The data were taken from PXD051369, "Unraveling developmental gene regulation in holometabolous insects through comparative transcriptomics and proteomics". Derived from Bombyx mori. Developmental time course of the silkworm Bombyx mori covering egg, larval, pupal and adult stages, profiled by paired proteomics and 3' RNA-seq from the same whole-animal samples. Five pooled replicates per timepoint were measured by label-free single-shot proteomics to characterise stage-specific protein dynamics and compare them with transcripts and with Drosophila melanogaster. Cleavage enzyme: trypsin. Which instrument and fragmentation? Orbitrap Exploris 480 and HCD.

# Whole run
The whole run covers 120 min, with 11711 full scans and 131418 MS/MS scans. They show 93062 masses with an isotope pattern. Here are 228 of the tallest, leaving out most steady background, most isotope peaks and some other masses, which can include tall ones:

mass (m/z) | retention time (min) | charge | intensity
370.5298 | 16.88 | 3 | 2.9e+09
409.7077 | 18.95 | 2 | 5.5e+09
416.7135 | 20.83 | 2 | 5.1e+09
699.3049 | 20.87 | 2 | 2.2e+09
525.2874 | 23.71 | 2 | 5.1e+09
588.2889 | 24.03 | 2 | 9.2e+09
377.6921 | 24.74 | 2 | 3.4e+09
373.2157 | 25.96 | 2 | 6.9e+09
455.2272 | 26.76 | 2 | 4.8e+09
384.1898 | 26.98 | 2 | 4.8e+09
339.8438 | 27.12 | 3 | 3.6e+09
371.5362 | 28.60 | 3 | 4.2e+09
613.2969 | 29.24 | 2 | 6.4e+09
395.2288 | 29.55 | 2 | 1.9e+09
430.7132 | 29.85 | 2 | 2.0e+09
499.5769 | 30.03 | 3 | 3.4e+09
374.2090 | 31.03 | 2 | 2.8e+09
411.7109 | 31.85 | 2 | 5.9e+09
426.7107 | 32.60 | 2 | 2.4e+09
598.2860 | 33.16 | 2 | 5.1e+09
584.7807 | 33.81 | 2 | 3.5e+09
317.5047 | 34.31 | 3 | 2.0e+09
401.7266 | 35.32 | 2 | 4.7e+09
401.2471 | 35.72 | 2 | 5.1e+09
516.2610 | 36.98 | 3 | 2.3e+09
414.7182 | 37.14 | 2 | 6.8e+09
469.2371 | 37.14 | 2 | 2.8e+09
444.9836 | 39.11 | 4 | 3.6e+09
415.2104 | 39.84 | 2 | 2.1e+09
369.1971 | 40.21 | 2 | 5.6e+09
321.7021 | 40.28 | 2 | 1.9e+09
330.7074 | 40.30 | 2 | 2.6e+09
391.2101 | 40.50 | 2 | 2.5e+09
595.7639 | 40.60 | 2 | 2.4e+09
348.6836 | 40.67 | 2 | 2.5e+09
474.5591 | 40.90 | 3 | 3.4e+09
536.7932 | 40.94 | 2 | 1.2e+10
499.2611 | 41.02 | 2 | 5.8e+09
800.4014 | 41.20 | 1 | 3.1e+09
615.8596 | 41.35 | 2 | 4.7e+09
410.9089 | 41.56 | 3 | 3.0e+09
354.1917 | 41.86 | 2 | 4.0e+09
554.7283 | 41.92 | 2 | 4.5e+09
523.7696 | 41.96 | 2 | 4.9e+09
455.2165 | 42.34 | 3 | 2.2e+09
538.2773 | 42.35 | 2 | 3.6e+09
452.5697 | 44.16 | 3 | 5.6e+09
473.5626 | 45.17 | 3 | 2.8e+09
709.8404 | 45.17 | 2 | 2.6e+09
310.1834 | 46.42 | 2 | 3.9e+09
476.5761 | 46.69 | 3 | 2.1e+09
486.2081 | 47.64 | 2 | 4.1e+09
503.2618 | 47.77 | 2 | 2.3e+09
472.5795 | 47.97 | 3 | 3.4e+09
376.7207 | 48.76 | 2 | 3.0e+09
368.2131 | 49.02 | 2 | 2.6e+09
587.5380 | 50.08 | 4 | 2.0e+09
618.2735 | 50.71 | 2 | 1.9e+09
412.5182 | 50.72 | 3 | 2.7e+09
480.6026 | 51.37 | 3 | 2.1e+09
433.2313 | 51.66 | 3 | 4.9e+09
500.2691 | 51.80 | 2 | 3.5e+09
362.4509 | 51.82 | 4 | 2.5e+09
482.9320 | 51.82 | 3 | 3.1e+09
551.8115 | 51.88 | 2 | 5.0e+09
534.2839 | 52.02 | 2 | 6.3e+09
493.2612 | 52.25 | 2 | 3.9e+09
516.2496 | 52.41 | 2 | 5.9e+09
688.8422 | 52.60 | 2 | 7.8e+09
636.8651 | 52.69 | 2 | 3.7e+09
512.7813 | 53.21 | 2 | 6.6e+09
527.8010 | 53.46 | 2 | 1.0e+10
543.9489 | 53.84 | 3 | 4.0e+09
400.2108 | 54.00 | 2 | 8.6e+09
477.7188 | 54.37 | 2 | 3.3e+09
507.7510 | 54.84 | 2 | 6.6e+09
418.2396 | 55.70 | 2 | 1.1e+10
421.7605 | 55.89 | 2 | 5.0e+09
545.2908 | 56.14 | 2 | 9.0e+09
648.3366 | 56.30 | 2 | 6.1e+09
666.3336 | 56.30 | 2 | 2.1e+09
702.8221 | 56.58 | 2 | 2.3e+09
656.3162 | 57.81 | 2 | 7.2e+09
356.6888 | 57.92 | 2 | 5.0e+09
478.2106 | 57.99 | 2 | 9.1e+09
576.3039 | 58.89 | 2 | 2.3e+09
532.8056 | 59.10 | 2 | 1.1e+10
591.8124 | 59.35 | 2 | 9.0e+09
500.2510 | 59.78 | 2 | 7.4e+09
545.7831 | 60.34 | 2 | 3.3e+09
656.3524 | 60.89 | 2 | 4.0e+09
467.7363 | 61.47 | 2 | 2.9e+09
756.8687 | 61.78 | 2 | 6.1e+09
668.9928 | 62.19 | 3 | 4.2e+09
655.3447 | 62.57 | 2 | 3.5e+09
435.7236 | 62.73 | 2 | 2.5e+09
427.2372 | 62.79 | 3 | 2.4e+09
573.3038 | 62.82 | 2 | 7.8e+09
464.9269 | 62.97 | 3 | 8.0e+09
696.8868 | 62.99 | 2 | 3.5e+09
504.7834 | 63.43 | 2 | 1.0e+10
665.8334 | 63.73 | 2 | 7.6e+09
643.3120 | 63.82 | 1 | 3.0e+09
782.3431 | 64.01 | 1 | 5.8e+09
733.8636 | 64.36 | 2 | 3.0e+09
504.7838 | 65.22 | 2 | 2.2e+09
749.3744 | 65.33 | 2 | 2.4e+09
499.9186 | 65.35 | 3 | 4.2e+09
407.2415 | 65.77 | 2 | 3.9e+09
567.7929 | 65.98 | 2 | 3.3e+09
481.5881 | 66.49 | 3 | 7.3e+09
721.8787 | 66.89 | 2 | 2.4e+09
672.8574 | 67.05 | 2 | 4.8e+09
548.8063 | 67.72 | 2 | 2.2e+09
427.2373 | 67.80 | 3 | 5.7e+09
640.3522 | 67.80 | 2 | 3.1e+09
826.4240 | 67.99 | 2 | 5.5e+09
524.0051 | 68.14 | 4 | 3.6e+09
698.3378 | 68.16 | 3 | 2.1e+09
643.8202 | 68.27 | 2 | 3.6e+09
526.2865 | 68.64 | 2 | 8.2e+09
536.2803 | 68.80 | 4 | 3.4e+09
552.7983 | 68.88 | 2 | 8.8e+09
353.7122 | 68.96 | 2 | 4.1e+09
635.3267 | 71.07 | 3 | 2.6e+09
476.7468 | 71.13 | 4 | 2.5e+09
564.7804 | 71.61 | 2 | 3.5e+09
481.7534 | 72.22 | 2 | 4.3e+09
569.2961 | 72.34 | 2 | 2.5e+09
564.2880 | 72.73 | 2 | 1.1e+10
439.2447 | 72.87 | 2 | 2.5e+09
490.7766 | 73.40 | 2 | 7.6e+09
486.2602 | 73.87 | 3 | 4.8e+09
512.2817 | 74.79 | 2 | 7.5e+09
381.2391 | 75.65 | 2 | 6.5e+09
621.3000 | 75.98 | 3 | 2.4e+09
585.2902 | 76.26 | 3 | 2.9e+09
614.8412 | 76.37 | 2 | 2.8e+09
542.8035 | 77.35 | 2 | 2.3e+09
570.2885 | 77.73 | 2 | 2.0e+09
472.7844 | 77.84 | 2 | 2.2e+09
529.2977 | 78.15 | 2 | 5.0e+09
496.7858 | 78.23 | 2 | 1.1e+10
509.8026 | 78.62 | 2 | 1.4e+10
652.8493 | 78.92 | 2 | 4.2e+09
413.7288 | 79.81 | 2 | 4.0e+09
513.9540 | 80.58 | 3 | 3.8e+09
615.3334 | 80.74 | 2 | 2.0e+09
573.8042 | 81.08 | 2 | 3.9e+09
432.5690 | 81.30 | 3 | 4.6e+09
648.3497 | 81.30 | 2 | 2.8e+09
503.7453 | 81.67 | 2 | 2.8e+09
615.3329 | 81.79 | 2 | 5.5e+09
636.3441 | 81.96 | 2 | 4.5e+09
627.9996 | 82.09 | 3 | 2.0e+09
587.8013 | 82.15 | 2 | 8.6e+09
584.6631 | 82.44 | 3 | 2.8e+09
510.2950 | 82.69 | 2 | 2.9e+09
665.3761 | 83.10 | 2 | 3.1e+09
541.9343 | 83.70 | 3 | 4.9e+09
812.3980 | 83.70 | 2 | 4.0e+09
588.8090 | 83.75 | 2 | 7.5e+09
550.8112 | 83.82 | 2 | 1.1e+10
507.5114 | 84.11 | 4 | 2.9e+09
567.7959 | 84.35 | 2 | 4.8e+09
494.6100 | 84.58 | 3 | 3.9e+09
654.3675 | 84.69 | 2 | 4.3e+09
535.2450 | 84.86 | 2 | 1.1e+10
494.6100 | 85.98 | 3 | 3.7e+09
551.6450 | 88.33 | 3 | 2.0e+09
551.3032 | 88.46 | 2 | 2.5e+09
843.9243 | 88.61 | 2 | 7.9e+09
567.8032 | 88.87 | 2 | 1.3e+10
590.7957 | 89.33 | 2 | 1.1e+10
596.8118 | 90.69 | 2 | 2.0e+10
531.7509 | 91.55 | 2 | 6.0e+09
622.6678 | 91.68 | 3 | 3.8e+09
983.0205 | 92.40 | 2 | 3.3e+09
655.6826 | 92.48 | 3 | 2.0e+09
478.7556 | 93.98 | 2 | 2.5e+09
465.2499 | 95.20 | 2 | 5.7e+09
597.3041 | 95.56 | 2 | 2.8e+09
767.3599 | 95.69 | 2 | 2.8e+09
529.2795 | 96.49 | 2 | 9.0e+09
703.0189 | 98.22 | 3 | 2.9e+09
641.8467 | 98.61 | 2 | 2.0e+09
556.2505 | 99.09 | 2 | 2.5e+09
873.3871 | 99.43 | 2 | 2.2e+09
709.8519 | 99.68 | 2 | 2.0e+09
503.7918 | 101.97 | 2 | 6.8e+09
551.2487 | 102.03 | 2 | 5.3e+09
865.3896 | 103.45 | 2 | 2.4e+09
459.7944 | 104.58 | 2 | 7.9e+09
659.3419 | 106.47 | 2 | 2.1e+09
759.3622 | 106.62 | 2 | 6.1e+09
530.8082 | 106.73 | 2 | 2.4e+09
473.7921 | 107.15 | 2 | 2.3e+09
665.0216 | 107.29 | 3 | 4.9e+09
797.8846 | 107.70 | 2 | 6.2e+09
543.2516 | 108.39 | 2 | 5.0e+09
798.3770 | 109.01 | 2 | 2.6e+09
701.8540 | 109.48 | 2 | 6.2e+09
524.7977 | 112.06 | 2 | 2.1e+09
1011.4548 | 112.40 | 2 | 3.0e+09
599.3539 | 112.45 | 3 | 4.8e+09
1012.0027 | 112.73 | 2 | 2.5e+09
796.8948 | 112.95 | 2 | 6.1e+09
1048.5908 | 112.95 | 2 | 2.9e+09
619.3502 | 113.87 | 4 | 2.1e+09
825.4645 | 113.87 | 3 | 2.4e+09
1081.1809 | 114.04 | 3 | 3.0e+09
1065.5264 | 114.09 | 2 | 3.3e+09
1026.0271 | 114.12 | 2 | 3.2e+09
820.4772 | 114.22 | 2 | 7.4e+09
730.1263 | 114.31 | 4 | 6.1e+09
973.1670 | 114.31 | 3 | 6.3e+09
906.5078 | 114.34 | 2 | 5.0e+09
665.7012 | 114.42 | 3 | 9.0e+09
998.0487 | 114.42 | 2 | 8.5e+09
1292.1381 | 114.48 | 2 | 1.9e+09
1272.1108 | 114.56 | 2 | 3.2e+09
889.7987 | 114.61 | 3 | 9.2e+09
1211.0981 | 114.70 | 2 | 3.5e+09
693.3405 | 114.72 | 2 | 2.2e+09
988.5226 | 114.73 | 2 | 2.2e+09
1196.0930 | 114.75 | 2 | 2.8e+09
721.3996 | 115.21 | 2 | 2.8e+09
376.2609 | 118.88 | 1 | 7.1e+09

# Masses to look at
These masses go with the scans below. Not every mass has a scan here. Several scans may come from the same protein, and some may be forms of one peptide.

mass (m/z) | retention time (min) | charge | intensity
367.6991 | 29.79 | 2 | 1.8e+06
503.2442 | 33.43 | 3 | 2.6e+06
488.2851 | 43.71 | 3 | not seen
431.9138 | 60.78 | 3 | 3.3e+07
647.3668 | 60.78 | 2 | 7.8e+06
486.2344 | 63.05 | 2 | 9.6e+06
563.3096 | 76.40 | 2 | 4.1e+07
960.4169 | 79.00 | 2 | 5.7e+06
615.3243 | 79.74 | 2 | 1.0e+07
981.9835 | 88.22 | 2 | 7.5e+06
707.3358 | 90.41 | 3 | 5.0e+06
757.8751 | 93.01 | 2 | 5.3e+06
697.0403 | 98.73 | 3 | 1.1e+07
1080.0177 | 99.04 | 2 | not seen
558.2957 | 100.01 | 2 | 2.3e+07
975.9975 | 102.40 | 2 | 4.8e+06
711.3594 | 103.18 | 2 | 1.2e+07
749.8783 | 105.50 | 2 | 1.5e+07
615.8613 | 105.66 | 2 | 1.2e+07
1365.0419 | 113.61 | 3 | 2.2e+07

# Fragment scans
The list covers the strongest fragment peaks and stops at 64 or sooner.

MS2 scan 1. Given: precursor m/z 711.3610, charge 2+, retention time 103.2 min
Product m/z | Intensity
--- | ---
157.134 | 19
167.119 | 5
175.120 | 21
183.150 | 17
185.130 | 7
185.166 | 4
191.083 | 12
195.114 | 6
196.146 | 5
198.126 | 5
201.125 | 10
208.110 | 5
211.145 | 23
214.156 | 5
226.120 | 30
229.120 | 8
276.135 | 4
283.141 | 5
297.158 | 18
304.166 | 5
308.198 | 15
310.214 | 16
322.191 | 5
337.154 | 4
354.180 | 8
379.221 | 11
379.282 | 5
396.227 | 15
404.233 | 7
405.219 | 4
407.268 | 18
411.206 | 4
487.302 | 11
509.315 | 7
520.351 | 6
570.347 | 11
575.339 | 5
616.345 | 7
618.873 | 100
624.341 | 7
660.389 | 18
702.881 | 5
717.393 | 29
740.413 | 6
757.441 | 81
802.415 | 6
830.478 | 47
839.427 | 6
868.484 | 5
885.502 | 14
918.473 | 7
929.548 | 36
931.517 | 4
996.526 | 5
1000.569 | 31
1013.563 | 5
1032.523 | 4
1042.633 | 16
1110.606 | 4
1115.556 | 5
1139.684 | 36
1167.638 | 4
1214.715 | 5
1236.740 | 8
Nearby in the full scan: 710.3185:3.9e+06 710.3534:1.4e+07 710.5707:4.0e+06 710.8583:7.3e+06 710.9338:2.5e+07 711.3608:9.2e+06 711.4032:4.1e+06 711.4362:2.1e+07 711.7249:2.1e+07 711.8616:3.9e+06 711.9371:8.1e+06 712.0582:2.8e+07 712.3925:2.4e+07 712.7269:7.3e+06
Proposed peptide: DLFQYLEQHTK 60%
From: acid phosphatase (101745576, A0A8R2AJB4), if the peptide is right
Assignments:
918.473: y7
229.120: b2
201.125: a2
Apparently also in the isolation window: LAPPLVITEAQIR, 2+, precursor 710.94. Ions: y1 175.120, b2 185.130, y4 487.302, y5 616.345, y6 717.393, y7 830.478, y10 1139.684

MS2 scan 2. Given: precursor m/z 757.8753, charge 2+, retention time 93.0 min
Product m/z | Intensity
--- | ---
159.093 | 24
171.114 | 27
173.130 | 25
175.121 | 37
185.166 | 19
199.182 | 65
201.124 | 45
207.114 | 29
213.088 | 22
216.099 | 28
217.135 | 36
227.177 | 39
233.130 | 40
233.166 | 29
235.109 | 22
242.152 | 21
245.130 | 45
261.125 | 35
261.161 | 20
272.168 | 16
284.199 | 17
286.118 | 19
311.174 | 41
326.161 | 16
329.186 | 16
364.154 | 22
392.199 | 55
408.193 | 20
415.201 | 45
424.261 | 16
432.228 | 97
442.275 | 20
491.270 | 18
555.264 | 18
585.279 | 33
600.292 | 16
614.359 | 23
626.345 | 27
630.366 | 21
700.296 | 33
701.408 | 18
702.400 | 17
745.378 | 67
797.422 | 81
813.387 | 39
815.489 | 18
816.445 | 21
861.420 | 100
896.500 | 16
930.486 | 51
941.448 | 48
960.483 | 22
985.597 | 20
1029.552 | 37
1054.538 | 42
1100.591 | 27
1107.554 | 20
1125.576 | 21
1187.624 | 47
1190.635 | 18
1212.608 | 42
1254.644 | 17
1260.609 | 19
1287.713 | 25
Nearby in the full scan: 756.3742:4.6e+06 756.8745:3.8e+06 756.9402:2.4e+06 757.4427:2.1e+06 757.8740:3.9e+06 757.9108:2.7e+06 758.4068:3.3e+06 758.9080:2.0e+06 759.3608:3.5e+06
Proposed peptide: YPFFVPM(+15.99)QQVDK 90%
From: PUA domain-containing protein (A0A8R1WJB0)
Assignments:
861.420: y7
960.483: y8
1107.554: y9
261.125: b2
408.193: b3
555.264: b4
797.422: y7-CH4SO
233.130: a2
Apparently also in the isolation window: ISQSAVNWAALAER, 2+, precursor 758.41. Ions: y1 175.121, b2 201.124, b3 329.186, y7 816.445, y8 930.486, y9 1029.552, y10 1100.591, y11 1187.624

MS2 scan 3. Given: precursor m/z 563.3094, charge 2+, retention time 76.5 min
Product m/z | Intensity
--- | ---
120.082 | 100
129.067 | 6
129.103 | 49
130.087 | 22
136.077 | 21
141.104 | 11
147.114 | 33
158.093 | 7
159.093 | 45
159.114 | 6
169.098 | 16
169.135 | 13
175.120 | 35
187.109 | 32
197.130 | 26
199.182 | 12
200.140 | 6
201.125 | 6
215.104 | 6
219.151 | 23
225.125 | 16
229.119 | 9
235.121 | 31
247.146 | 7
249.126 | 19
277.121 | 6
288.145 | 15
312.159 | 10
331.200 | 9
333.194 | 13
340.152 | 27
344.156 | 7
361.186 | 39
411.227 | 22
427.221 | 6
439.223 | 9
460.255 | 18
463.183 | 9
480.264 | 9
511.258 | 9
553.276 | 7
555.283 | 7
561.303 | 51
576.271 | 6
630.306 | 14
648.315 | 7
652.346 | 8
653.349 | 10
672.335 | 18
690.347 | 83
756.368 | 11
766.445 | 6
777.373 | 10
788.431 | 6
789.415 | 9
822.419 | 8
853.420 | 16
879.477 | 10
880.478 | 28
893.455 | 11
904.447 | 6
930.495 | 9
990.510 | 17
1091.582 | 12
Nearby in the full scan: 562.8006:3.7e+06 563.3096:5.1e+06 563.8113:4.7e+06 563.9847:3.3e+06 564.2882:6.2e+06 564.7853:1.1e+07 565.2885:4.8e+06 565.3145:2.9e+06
Proposed peptide: FVNLVQSYR 99%
From: acid phosphatase (101745576, A0A8R2AJB4)
Assignments:
175.120: y1
553.276: y4
652.346: y5
879.477: y7
247.146: b2
361.186: b3
788.431: b7
158.093: y1-NH3
219.151: a2
333.194: a3
120.082: F immonium
136.077: Y immonium
Apparently also in the isolation window: HPALNDFWK, 2+, precursor 564.29. Ions: y1 147.114, b2 235.121, y3 480.264, b6 648.315, y6 822.419, y7 893.455, y8 990.510

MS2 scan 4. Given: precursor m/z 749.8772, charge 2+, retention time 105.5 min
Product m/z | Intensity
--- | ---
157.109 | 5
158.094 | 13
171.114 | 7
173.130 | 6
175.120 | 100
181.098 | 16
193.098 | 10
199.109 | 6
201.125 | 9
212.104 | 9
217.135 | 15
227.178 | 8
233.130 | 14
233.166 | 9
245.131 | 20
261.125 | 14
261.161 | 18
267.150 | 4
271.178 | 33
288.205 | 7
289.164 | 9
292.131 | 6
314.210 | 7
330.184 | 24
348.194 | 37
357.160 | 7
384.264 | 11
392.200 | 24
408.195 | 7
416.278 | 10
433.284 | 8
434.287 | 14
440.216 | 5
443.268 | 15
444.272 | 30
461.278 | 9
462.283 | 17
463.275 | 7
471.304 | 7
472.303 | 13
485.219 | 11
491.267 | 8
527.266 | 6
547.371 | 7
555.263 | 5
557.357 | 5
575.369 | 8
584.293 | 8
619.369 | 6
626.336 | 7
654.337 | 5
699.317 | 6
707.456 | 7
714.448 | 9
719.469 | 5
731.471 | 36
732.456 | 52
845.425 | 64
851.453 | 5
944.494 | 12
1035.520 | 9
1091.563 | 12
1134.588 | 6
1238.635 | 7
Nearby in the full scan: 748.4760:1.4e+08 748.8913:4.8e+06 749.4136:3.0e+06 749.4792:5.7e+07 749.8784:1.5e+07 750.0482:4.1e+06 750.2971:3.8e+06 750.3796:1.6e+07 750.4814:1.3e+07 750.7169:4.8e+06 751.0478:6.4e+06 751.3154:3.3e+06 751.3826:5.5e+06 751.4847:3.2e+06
Compared with scan 2, the neutral mass is about 16.00 Da lighter. The peaks in common include scan 2's b2, b3 and b4. Shifted by that mass: scan 2's y7 to 845.425, y8 to 944.494, y9 to 1091.563.
Proposed peptide: YPFFVPMQQVDK 90%
From: PUA domain-containing protein (A0A8R1WJB0)
Assignments:
845.425: y7
944.494: y8
1091.563: y9
1238.635: y10
261.125: b2
408.195: b3
555.263: b4
654.337: b5
233.130: a2
527.266: a4
626.336: a5

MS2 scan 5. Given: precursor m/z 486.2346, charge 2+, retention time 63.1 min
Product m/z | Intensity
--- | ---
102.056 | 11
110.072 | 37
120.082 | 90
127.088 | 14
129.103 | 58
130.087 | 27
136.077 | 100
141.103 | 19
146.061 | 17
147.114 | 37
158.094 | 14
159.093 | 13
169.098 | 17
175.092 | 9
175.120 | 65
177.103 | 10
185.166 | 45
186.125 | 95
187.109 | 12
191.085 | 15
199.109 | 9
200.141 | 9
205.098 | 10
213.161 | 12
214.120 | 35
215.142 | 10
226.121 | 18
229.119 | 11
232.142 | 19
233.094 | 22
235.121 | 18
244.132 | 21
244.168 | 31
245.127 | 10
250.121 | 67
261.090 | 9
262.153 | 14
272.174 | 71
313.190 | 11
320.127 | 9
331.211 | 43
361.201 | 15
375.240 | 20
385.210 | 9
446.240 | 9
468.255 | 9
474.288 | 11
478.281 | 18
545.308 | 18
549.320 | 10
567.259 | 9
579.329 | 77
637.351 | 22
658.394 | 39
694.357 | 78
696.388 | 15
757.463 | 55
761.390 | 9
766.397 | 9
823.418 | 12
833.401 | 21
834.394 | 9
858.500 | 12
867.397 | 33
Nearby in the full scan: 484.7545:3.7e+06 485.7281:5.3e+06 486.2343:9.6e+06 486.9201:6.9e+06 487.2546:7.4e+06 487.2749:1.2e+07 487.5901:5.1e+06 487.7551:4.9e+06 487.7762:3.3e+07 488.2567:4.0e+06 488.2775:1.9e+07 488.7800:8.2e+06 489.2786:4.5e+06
Proposed peptide: NYDGFLSR 99%
From: acid phosphatase (101745576, A0A8R2AJB4)
Assignments:
175.120: y1
262.153: y2
375.240: y3
579.329: y5
694.357: y6
158.094: y1-NH3
245.127: y2-NH3
261.090: b2-NH3
250.121: a2
320.127: int. DGF
120.082: F immonium
136.077: Y immonium
Apparently also in the isolation window: M(+15.99)GEYIWR, 2+, precursor 485.73. Ions: y2 361.201, y3 474.288, y4 637.351, y5 766.397, y6 823.418

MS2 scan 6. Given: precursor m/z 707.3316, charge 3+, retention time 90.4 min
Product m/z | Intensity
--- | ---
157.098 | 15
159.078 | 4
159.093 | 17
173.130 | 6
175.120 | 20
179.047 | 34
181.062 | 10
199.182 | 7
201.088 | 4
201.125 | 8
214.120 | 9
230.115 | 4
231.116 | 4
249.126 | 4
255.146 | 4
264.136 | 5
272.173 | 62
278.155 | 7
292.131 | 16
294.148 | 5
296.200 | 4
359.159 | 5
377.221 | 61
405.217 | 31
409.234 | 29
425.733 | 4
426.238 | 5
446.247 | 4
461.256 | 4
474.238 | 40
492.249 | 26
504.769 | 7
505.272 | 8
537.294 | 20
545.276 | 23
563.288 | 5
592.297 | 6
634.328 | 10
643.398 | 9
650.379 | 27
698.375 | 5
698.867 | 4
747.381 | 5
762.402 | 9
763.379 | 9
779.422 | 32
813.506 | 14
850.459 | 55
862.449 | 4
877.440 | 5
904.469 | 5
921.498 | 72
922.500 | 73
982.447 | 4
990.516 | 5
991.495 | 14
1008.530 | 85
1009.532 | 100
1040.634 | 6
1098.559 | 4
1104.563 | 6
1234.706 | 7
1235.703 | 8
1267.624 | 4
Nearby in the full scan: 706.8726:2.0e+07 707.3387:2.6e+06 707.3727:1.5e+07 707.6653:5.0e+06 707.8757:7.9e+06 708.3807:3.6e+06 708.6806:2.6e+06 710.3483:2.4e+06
Proposed peptide: GVGVENC(+57.02)HYLNDGLWQMK 90%
From: PUA domain-containing protein (A0A8R1WJB0)
Assignments:
278.155: y2
592.297: y4
762.402: y6
877.440: y7
1104.563: y9
1267.624: y10
982.447: y16++
157.098: b2
214.120: b3
159.093: W immonium

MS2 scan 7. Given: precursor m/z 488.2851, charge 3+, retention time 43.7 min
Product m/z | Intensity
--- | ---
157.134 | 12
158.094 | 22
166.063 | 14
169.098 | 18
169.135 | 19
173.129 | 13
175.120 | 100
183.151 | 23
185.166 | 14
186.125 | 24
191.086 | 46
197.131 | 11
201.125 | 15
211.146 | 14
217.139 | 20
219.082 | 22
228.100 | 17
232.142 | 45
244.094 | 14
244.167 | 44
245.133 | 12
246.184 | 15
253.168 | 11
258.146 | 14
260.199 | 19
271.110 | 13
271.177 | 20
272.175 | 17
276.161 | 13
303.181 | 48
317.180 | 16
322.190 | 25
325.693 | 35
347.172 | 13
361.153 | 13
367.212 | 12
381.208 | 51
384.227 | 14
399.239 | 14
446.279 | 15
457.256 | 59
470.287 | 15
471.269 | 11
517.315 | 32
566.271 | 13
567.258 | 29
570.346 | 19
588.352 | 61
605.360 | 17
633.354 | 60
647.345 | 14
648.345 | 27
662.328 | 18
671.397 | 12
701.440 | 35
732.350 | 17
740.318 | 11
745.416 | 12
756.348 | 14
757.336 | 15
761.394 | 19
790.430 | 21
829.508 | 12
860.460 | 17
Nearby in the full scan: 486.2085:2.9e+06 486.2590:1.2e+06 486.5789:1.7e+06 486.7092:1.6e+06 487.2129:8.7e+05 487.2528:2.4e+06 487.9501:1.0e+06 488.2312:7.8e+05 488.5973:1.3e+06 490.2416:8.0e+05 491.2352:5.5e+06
Proposed peptide: IREPHQLAATVAR via the M+1 peak 99%
From: Kinase (A0A8R2R0M7)
Assignments:
175.120: y1
446.279: y4
517.315: y5
588.352: y6
701.440: y7
399.239: b3
633.354: b5
317.180: b5++
381.208: b6++
158.094: y1-NH3
570.346: y6-H2O
253.168: b2-NH3
605.360: a5
384.227: int. QLAA

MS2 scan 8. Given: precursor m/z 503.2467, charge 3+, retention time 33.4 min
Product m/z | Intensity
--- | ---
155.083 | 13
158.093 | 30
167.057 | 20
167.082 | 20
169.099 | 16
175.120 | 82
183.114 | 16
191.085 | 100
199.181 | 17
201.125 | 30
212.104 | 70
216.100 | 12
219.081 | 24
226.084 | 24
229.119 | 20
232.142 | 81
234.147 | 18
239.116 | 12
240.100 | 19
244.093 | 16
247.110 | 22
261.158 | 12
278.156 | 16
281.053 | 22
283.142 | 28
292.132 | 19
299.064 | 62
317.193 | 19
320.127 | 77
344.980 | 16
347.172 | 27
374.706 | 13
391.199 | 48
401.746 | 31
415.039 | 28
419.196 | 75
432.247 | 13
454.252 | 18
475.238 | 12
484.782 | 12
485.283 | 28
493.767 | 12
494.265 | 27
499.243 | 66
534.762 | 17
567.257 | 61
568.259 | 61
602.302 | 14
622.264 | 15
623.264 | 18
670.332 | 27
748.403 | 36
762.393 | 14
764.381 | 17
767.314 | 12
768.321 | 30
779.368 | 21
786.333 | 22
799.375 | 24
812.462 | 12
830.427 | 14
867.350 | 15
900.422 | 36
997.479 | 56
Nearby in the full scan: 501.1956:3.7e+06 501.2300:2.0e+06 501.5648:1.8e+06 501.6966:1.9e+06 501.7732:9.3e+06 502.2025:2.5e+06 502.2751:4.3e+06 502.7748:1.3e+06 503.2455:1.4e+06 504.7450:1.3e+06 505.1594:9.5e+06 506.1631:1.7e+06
Proposed peptide: LDPNAPTESEHAAR 99%
From: Kinase (A0A8R2R0M7)
Assignments:
175.120: y1
317.193: y3
454.252: y4
670.332: y6
799.375: y7
900.422: y8
997.479: y9
499.243: y9++
534.762: y10++
229.119: b2
158.093: y1-NH3
201.125: a2
283.142: int. PNA

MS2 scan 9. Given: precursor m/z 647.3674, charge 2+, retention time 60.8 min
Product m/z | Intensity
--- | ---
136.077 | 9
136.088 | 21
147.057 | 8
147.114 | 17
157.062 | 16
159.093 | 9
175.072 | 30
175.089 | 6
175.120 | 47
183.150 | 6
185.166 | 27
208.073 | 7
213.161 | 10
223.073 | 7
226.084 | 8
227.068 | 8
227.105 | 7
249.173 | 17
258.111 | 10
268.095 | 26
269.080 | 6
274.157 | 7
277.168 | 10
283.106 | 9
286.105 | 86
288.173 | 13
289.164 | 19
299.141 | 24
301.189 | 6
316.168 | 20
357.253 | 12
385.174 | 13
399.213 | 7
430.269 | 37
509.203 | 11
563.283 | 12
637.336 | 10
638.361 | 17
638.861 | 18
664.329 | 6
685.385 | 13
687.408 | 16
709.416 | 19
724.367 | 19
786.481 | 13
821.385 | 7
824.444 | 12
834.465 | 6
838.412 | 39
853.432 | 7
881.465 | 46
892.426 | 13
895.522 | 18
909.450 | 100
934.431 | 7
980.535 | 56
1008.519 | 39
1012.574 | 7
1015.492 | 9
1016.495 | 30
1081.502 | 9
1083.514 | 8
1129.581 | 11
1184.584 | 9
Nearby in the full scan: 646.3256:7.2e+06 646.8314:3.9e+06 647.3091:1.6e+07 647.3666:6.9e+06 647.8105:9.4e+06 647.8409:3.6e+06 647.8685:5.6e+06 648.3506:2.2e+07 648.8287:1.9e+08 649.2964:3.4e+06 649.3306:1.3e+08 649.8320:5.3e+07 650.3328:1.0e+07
Proposed peptide: QNRPIPQWVR 90%
From: Large ribosomal subunit protein eL39 (RpL39, Q5UAP7)
Assignments:
175.120: y1
685.385: y5
895.522: y7
399.213: b3
834.465: b7
226.084: b2-NH3
638.361: precursor-H2O++
159.093: W immonium
638.861: precursor-H2O++ 13C

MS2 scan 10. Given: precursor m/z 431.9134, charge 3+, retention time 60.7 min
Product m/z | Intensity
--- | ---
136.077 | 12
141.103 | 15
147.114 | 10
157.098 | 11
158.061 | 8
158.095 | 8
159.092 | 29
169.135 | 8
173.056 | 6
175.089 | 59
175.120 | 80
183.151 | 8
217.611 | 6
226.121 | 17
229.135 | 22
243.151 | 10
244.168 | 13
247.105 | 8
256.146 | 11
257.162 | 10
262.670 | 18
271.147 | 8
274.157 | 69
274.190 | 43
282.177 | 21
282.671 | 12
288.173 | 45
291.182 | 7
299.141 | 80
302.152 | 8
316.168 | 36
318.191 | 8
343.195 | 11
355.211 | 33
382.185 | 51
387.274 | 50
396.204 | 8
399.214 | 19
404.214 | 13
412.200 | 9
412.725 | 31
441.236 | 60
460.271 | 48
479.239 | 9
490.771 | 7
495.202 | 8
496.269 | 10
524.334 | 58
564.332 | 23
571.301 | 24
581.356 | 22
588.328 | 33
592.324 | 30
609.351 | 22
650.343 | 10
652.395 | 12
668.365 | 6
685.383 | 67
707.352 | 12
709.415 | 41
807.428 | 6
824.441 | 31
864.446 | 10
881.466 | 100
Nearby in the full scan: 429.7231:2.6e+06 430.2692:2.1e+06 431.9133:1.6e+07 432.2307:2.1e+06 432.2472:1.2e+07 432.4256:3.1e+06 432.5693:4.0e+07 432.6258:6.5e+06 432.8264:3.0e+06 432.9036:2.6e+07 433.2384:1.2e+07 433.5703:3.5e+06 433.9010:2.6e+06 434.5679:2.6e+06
The same neutral mass as scan 9, at another charge and at about the same time. Recurring here: that scan's b3, y1 and y5.
Proposed peptide: QNRPIPQWVR 99%
From: Large ribosomal subunit protein eL39 (RpL39, Q5UAP7)
Assignments:
175.120: y1
274.190: y2
460.271: y3
588.328: y4
685.383: y5
343.195: y5++
399.214: b3
496.269: b4
609.351: b5
158.095: y1-NH3
257.162: y2-NH3
571.301: y4-NH3
382.185: b3-NH3
479.239: b4-NH3
592.324: b5-NH3
581.356: a5
412.200: int. PQW
159.092: W immonium

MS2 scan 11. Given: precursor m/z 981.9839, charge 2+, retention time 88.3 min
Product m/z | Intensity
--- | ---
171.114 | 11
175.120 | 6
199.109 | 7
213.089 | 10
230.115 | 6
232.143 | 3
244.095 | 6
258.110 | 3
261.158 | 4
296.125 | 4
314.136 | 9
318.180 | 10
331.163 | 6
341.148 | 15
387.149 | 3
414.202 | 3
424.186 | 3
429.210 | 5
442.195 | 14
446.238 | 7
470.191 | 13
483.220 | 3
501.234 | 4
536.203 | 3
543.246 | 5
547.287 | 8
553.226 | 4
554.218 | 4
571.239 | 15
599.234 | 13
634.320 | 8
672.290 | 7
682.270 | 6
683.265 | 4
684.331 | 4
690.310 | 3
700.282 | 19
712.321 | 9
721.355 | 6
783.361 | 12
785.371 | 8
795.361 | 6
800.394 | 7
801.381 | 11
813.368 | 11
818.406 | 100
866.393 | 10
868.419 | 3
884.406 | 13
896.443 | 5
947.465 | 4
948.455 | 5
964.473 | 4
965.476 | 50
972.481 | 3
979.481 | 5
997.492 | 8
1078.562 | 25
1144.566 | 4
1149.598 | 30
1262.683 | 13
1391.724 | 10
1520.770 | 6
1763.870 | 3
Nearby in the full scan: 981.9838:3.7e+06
Proposed peptide: TPDQEELALFPSSTQGNK via the M+1 peak 99%
From: acid phosphatase (101745576, A0A8R2AJB4)
Assignments:
261.158: y2
318.180: y3
446.238: y4
547.287: y5
634.320: y6
721.355: y7
818.406: y8
965.476: y9
1078.562: y10
1149.598: y11
1262.683: y12
1391.724: y13
1520.770: y14
1763.870: y16
199.109: b2
314.136: b3
442.195: b4
571.239: b5
700.282: b6
813.368: b7
884.406: b8
997.492: b9
1144.566: b10
429.210: y4-NH3
800.394: y8-H2O
801.381: y8-NH3
947.465: y9-H2O
948.455: y9-NH3
296.125: b3-H2O
424.186: b4-H2O
553.226: b5-H2O
554.218: b5-NH3
682.270: b6-H2O
795.361: b7-H2O
866.393: b8-H2O
979.481: b9-H2O
171.114: a2
414.202: a4
543.246: a5
672.290: a6
785.371: a7
972.481: precursor-H2O++
213.089: int. PD
230.115: int. TQ
244.095: int. DQ
258.110: int. QE
341.148: int. PDQ
470.191: int. PDQE
501.234: int. PSSTQ
599.234: int. PDQEE
712.321: int. PDQEEL

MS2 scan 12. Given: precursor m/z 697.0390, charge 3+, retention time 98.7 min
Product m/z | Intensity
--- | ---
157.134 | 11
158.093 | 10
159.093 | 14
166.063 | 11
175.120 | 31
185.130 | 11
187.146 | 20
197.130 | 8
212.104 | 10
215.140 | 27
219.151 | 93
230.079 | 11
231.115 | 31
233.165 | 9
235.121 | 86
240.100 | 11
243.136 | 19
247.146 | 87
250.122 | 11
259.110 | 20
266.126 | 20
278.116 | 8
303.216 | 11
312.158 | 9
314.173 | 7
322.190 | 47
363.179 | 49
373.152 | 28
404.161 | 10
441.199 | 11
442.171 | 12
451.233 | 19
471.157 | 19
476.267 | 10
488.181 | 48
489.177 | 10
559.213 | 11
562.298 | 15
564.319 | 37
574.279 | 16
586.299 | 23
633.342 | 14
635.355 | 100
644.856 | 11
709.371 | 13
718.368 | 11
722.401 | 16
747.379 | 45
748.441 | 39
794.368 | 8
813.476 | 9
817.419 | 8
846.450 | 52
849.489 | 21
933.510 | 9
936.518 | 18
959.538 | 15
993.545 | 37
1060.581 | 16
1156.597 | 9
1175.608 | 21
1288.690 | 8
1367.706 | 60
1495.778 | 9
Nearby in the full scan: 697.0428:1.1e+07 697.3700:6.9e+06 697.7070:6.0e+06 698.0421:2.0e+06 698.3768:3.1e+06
Proposed peptide: VFIPHQPNYGSTIAIEFR 99%
From: acid phosphatase (101745576, A0A8R2AJB4)
Assignments:
175.120: y1
322.190: y2
451.233: y3
564.319: y4
635.355: y5
748.441: y6
849.489: y7
936.518: y8
993.545: y9
1156.597: y10
1367.706: y12
247.146: b2
722.401: b6
158.093: y1-NH3
219.151: a2
157.134: int. IA-CO
185.130: int. IA
187.146: int. TI-CO
197.130: int. TI-H2O
212.104: int. PN
215.140: int. TI
235.121: int. PH
243.136: int. IE
250.122: int. NY-CO
266.126: int. HQ
278.116: int. NY
314.173: int. AIE
363.179: int. PHQ
476.267: int. IPHQ
574.279: int. PHQPN

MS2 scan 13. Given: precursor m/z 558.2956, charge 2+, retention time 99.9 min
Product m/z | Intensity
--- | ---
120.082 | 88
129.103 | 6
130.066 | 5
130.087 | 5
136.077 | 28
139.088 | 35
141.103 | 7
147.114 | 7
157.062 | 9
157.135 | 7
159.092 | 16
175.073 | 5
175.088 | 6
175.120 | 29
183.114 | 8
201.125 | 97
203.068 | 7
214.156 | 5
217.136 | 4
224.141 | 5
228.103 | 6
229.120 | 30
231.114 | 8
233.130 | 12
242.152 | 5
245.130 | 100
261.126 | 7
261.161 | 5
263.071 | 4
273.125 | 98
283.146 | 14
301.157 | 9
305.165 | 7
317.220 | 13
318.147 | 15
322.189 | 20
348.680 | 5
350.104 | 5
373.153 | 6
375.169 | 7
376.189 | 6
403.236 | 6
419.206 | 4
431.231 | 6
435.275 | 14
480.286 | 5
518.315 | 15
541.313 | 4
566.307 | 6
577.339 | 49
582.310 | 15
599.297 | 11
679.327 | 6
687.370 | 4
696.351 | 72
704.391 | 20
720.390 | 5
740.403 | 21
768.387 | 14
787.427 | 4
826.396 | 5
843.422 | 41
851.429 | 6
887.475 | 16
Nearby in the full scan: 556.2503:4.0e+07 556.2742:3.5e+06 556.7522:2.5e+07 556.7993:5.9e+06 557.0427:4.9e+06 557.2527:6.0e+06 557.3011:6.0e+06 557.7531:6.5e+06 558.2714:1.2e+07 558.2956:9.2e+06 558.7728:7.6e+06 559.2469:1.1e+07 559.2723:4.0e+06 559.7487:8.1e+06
Proposed peptide: DLFYPYGLK 99%
From: acid phosphatase (101745576, A0A8R2AJB4)
Assignments:
147.114: y1
317.220: y3
480.286: y4
577.339: y5
740.403: y6
887.475: y7
229.120: b2
376.189: b3
129.103: y1-H2O
130.087: y1-NH3
201.125: a2
318.147: int. PYG
431.231: int. PYGL
120.082: F immonium
136.077: Y immonium
Apparently also in the isolation window: SDM(+15.99)WM(+15.99)IFR, 2+, precursor 559.25. Ions: y1 175.120, b2 203.068, y2 322.189, b3 350.104, y3 435.275, y4 582.310, y5 768.387

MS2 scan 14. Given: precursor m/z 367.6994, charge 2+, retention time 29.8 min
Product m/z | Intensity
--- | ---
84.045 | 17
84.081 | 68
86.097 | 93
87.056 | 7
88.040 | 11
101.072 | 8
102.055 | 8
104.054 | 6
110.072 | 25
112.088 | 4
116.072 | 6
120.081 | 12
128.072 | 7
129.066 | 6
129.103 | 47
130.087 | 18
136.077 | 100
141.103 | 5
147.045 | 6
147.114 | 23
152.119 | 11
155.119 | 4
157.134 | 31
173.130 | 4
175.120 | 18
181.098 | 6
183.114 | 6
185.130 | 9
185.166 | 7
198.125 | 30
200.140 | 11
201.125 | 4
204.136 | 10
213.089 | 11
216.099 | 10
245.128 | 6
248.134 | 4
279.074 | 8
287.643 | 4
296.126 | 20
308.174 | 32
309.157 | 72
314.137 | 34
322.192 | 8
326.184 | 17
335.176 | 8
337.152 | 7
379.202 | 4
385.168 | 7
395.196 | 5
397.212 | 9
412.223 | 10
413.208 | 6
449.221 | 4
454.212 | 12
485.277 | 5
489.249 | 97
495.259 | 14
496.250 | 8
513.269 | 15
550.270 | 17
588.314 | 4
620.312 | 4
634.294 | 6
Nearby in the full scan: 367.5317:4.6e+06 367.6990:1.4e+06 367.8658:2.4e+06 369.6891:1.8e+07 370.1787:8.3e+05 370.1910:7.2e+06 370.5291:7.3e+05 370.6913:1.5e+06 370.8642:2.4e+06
Proposed peptide: ALTNMGK 98%
From: acid phosphatase (101745576, A0A8R2AJB4)
Assignments:
147.114: y1
204.136: y2
335.176: y3
449.221: y4
550.270: y5
185.130: b2
129.103: y1-H2O
130.087: y1-NH3
157.134: a2
84.081: K-NH3 immonium
86.097: L/I immonium
87.056: N immonium
104.054: M immonium

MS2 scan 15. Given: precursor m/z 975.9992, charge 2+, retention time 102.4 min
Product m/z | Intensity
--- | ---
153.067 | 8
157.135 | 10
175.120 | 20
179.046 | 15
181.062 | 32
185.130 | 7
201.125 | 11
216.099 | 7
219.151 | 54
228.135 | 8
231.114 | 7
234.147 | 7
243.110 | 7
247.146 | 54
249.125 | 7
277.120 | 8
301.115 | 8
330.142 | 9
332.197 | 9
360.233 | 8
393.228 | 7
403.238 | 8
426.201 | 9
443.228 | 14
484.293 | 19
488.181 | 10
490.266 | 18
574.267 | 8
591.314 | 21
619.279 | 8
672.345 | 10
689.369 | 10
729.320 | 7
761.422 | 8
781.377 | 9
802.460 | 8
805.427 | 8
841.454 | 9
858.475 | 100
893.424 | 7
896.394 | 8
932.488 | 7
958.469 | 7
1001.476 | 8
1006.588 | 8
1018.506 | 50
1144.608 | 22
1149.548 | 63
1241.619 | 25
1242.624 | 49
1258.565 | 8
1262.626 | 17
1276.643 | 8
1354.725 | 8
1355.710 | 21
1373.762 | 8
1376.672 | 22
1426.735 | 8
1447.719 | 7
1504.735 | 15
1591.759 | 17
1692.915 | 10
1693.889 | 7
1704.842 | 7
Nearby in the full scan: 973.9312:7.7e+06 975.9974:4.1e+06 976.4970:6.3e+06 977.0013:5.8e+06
Proposed peptide: FVLSGANIMC(+57.02)PGLTSANAK 99%
From: PUA domain-containing protein (A0A8R1WJB0)
Assignments:
332.197: y3
403.238: y4
490.266: y5
591.314: y6
761.422: y8
858.475: y9
1018.506: y10
1149.548: y11
1262.626: y12
1376.672: y13
1447.719: y14
1504.735: y15
1591.759: y16
1704.842: y17
247.146: b2
360.233: b3
689.369: b7
802.460: b8
201.125: y2-NH3
841.454: y9-NH3
1001.476: y10-NH3
672.345: b7-NH3
219.151: a2
216.099: int. SGA
228.135: int. NI
243.110: int. GAN
330.142: int. SGAN

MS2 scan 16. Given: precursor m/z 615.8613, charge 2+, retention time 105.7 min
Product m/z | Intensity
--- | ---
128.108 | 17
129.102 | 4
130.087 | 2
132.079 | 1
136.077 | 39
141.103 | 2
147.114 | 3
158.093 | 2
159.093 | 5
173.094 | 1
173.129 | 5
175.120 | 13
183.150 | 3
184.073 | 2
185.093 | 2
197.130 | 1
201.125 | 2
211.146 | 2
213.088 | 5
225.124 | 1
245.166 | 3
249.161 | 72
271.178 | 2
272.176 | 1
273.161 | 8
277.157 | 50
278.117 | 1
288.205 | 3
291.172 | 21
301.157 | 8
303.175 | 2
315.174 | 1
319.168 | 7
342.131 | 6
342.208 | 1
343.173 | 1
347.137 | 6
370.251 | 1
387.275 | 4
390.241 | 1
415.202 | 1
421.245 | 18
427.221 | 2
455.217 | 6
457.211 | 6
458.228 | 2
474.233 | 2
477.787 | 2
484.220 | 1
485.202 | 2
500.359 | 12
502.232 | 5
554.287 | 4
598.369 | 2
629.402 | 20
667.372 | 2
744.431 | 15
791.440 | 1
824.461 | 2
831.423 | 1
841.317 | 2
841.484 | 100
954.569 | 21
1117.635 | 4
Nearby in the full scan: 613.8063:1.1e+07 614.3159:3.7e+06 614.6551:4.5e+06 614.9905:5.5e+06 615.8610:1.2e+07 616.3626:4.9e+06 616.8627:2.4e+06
Proposed peptide: LYLPDEIVIR 99%
From: acid phosphatase (101745576, A0A8R2AJB4)
Assignments:
175.120: y1
288.205: y2
387.275: y3
500.359: y4
629.402: y5
744.431: y6
841.484: y7
421.245: y7++
954.569: y8
477.787: y8++
1117.635: y9
277.157: b2
390.241: b3
158.093: y1-NH3
271.178: y2-NH3
370.251: y3-NH3
824.461: y7-NH3
249.161: a2
183.150: int. LP-CO
185.093: int. PD-CO
211.146: int. LP
213.088: int. PD
342.131: int. PDE
455.217: int. LPDE
554.287: int. PDEIV
667.372: int. PDEIVI
136.077: Y immonium

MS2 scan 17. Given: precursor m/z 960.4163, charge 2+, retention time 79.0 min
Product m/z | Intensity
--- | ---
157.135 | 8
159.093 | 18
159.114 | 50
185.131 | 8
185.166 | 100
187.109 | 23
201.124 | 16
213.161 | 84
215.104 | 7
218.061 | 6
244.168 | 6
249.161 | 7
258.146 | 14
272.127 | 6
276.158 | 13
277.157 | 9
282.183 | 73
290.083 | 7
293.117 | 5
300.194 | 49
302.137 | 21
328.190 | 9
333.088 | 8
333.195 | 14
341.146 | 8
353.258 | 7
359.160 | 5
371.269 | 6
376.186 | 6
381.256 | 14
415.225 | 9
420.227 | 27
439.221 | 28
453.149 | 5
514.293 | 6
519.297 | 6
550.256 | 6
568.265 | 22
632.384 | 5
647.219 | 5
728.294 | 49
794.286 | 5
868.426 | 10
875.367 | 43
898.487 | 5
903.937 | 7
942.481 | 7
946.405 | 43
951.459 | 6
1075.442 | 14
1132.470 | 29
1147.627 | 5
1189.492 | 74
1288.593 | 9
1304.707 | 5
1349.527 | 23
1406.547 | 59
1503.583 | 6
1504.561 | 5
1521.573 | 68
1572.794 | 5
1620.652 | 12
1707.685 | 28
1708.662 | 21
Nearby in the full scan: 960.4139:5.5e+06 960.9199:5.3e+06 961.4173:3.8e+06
Proposed peptide: VLSVDGC(+57.02)GGEAFC(+57.02)EYEK 99%
From: acid phosphatase (101745576, A0A8R2AJB4)
Assignments:
276.158: y2
439.221: y3
568.265: y4
728.294: y5
875.367: y6
946.405: y7
1075.442: y8
1132.470: y9
1189.492: y10
1349.527: y11
1406.547: y12
1521.573: y13
1620.652: y14
1707.685: y15
213.161: b2
300.194: b3
514.293: b5
258.146: y2-H2O
550.256: y4-H2O
282.183: b3-H2O
381.256: b4-H2O
185.166: a2
159.114: int. SV-CO
187.109: int. SV
201.124: int. LS
215.104: int. VD
218.061: int. GC(+57.02)
272.127: int. VDG
290.083: int. C(+57.02)E
293.117: int. EY
302.137: int. SVD
333.088: int. DGC(+57.02)
359.160: int. SVDG
415.225: int. LSVD
453.149: int. C(+57.02)EY

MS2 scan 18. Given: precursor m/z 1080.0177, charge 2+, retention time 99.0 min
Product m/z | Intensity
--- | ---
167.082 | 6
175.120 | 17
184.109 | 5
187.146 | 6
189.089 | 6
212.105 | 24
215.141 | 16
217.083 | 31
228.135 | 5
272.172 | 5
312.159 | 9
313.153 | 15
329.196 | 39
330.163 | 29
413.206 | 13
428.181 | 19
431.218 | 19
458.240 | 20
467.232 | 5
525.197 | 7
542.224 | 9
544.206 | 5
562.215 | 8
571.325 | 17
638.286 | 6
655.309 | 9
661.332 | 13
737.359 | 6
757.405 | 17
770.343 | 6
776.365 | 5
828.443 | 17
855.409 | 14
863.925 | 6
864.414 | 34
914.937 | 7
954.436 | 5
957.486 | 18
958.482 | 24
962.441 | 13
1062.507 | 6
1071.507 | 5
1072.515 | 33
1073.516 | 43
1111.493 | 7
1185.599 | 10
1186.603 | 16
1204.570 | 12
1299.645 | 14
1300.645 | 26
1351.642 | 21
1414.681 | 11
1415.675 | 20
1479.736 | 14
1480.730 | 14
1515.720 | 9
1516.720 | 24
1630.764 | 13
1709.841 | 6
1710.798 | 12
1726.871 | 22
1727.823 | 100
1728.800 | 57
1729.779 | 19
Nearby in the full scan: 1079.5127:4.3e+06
Proposed peptide: unassigned

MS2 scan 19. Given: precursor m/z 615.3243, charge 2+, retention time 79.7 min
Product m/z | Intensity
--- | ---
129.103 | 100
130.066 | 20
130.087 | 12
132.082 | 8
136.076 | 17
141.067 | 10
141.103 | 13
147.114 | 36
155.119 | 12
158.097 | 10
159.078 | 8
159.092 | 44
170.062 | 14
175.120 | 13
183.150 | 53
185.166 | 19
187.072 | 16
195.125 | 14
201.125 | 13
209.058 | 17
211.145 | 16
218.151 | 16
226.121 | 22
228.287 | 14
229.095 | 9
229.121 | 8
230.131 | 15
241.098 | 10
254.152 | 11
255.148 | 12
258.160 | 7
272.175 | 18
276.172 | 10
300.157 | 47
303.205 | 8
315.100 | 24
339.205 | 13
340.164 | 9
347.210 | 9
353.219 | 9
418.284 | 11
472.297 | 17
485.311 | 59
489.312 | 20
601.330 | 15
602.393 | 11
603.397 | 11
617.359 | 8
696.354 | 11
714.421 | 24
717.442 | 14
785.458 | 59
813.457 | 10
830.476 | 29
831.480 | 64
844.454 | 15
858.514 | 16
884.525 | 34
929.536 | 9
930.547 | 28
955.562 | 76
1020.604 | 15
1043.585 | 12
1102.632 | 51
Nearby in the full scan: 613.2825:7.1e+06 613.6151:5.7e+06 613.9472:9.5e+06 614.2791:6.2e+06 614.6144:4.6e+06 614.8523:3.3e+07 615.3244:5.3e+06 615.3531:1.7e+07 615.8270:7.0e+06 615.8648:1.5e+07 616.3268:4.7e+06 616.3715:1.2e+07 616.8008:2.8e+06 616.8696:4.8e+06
Proposed peptide: WAQEVMPQIK 90%
From: acid phosphatase (101745576, A0A8R2AJB4)
Assignments:
147.114: y1
485.311: y4
844.454: y7
129.103: y1-H2O
130.087: y1-NH3
230.131: a2
159.092: W immonium

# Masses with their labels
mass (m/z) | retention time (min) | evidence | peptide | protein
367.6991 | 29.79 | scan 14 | ALTNMGK | acid phosphatase (A0A8R2AJB4)
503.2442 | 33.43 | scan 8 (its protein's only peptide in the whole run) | LDPNAPTESEHAAR | Kinase (A0A8R2R0M7) (rests on one peptide)
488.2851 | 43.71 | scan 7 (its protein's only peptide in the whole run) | IREPHQLAATVAR via the M+1 peak | Kinase (A0A8R2R0M7) (rests on one peptide)
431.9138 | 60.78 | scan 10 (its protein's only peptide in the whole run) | QNRPIPQWVR | RpL39 (rests on one peptide)
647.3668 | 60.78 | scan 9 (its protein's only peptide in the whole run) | QNRPIPQWVR | RpL39 (rests on one peptide)
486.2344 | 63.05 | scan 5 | NYDGFLSR | acid phosphatase (A0A8R2AJB4)
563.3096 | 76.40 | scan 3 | FVNLVQSYR | acid phosphatase (A0A8R2AJB4)
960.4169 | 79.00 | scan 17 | VLSVDGC(+57.02)GGEAFC(+57.02)EYEK | acid phosphatase (A0A8R2AJB4)
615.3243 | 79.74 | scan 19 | WAQEVMPQIK | acid phosphatase (A0A8R2AJB4)
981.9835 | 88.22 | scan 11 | TPDQEELALFPSSTQGNK via the M+1 peak | acid phosphatase (A0A8R2AJB4)
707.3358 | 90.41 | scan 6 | GVGVENC(+57.02)HYLNDGLWQMK | PUA domain-containing protein (A0A8R1WJB0)
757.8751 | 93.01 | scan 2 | YPFFVPM(+15.99)QQVDK | PUA domain-containing protein (A0A8R1WJB0)
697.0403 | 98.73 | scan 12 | VFIPHQPNYGSTIAIEFR | acid phosphatase (A0A8R2AJB4)
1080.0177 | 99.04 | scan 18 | unknown | -
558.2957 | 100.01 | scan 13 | DLFYPYGLK | acid phosphatase (A0A8R2AJB4)
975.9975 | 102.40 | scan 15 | FVLSGANIMC(+57.02)PGLTSANAK | PUA domain-containing protein (A0A8R1WJB0)
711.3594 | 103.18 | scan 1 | DLFQYLEQHTK (uncertain) | acid phosphatase (A0A8R2AJB4), if the peptide is right
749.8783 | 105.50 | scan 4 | YPFFVPMQQVDK | PUA domain-containing protein (A0A8R1WJB0)
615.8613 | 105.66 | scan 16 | LYLPDEIVIR | acid phosphatase (A0A8R2AJB4)
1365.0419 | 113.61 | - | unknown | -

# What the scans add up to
- Scans 2, 4, 6 and 15: 3 peptides of PUA domain-containing protein (A0A8R1WJB0). These scans cover residues 89-100, 105-123 and 162-179 of its 182 residues.
- Scans 3, 5, 11, 12, 13, 14, 16, 17 and 19: 9 peptides of acid phosphatase (101745576, A0A8R2AJB4). These scans cover residues 54-87, 100-117, 235-244, 308-325 and 349-374 of its 388 residues. Scan 1 may belong here too.
- Scans 7 and 8: 2 peptides of Kinase (A0A8R2R0M7). These scans cover residues 269-282 and 323-335 of its 448 residues.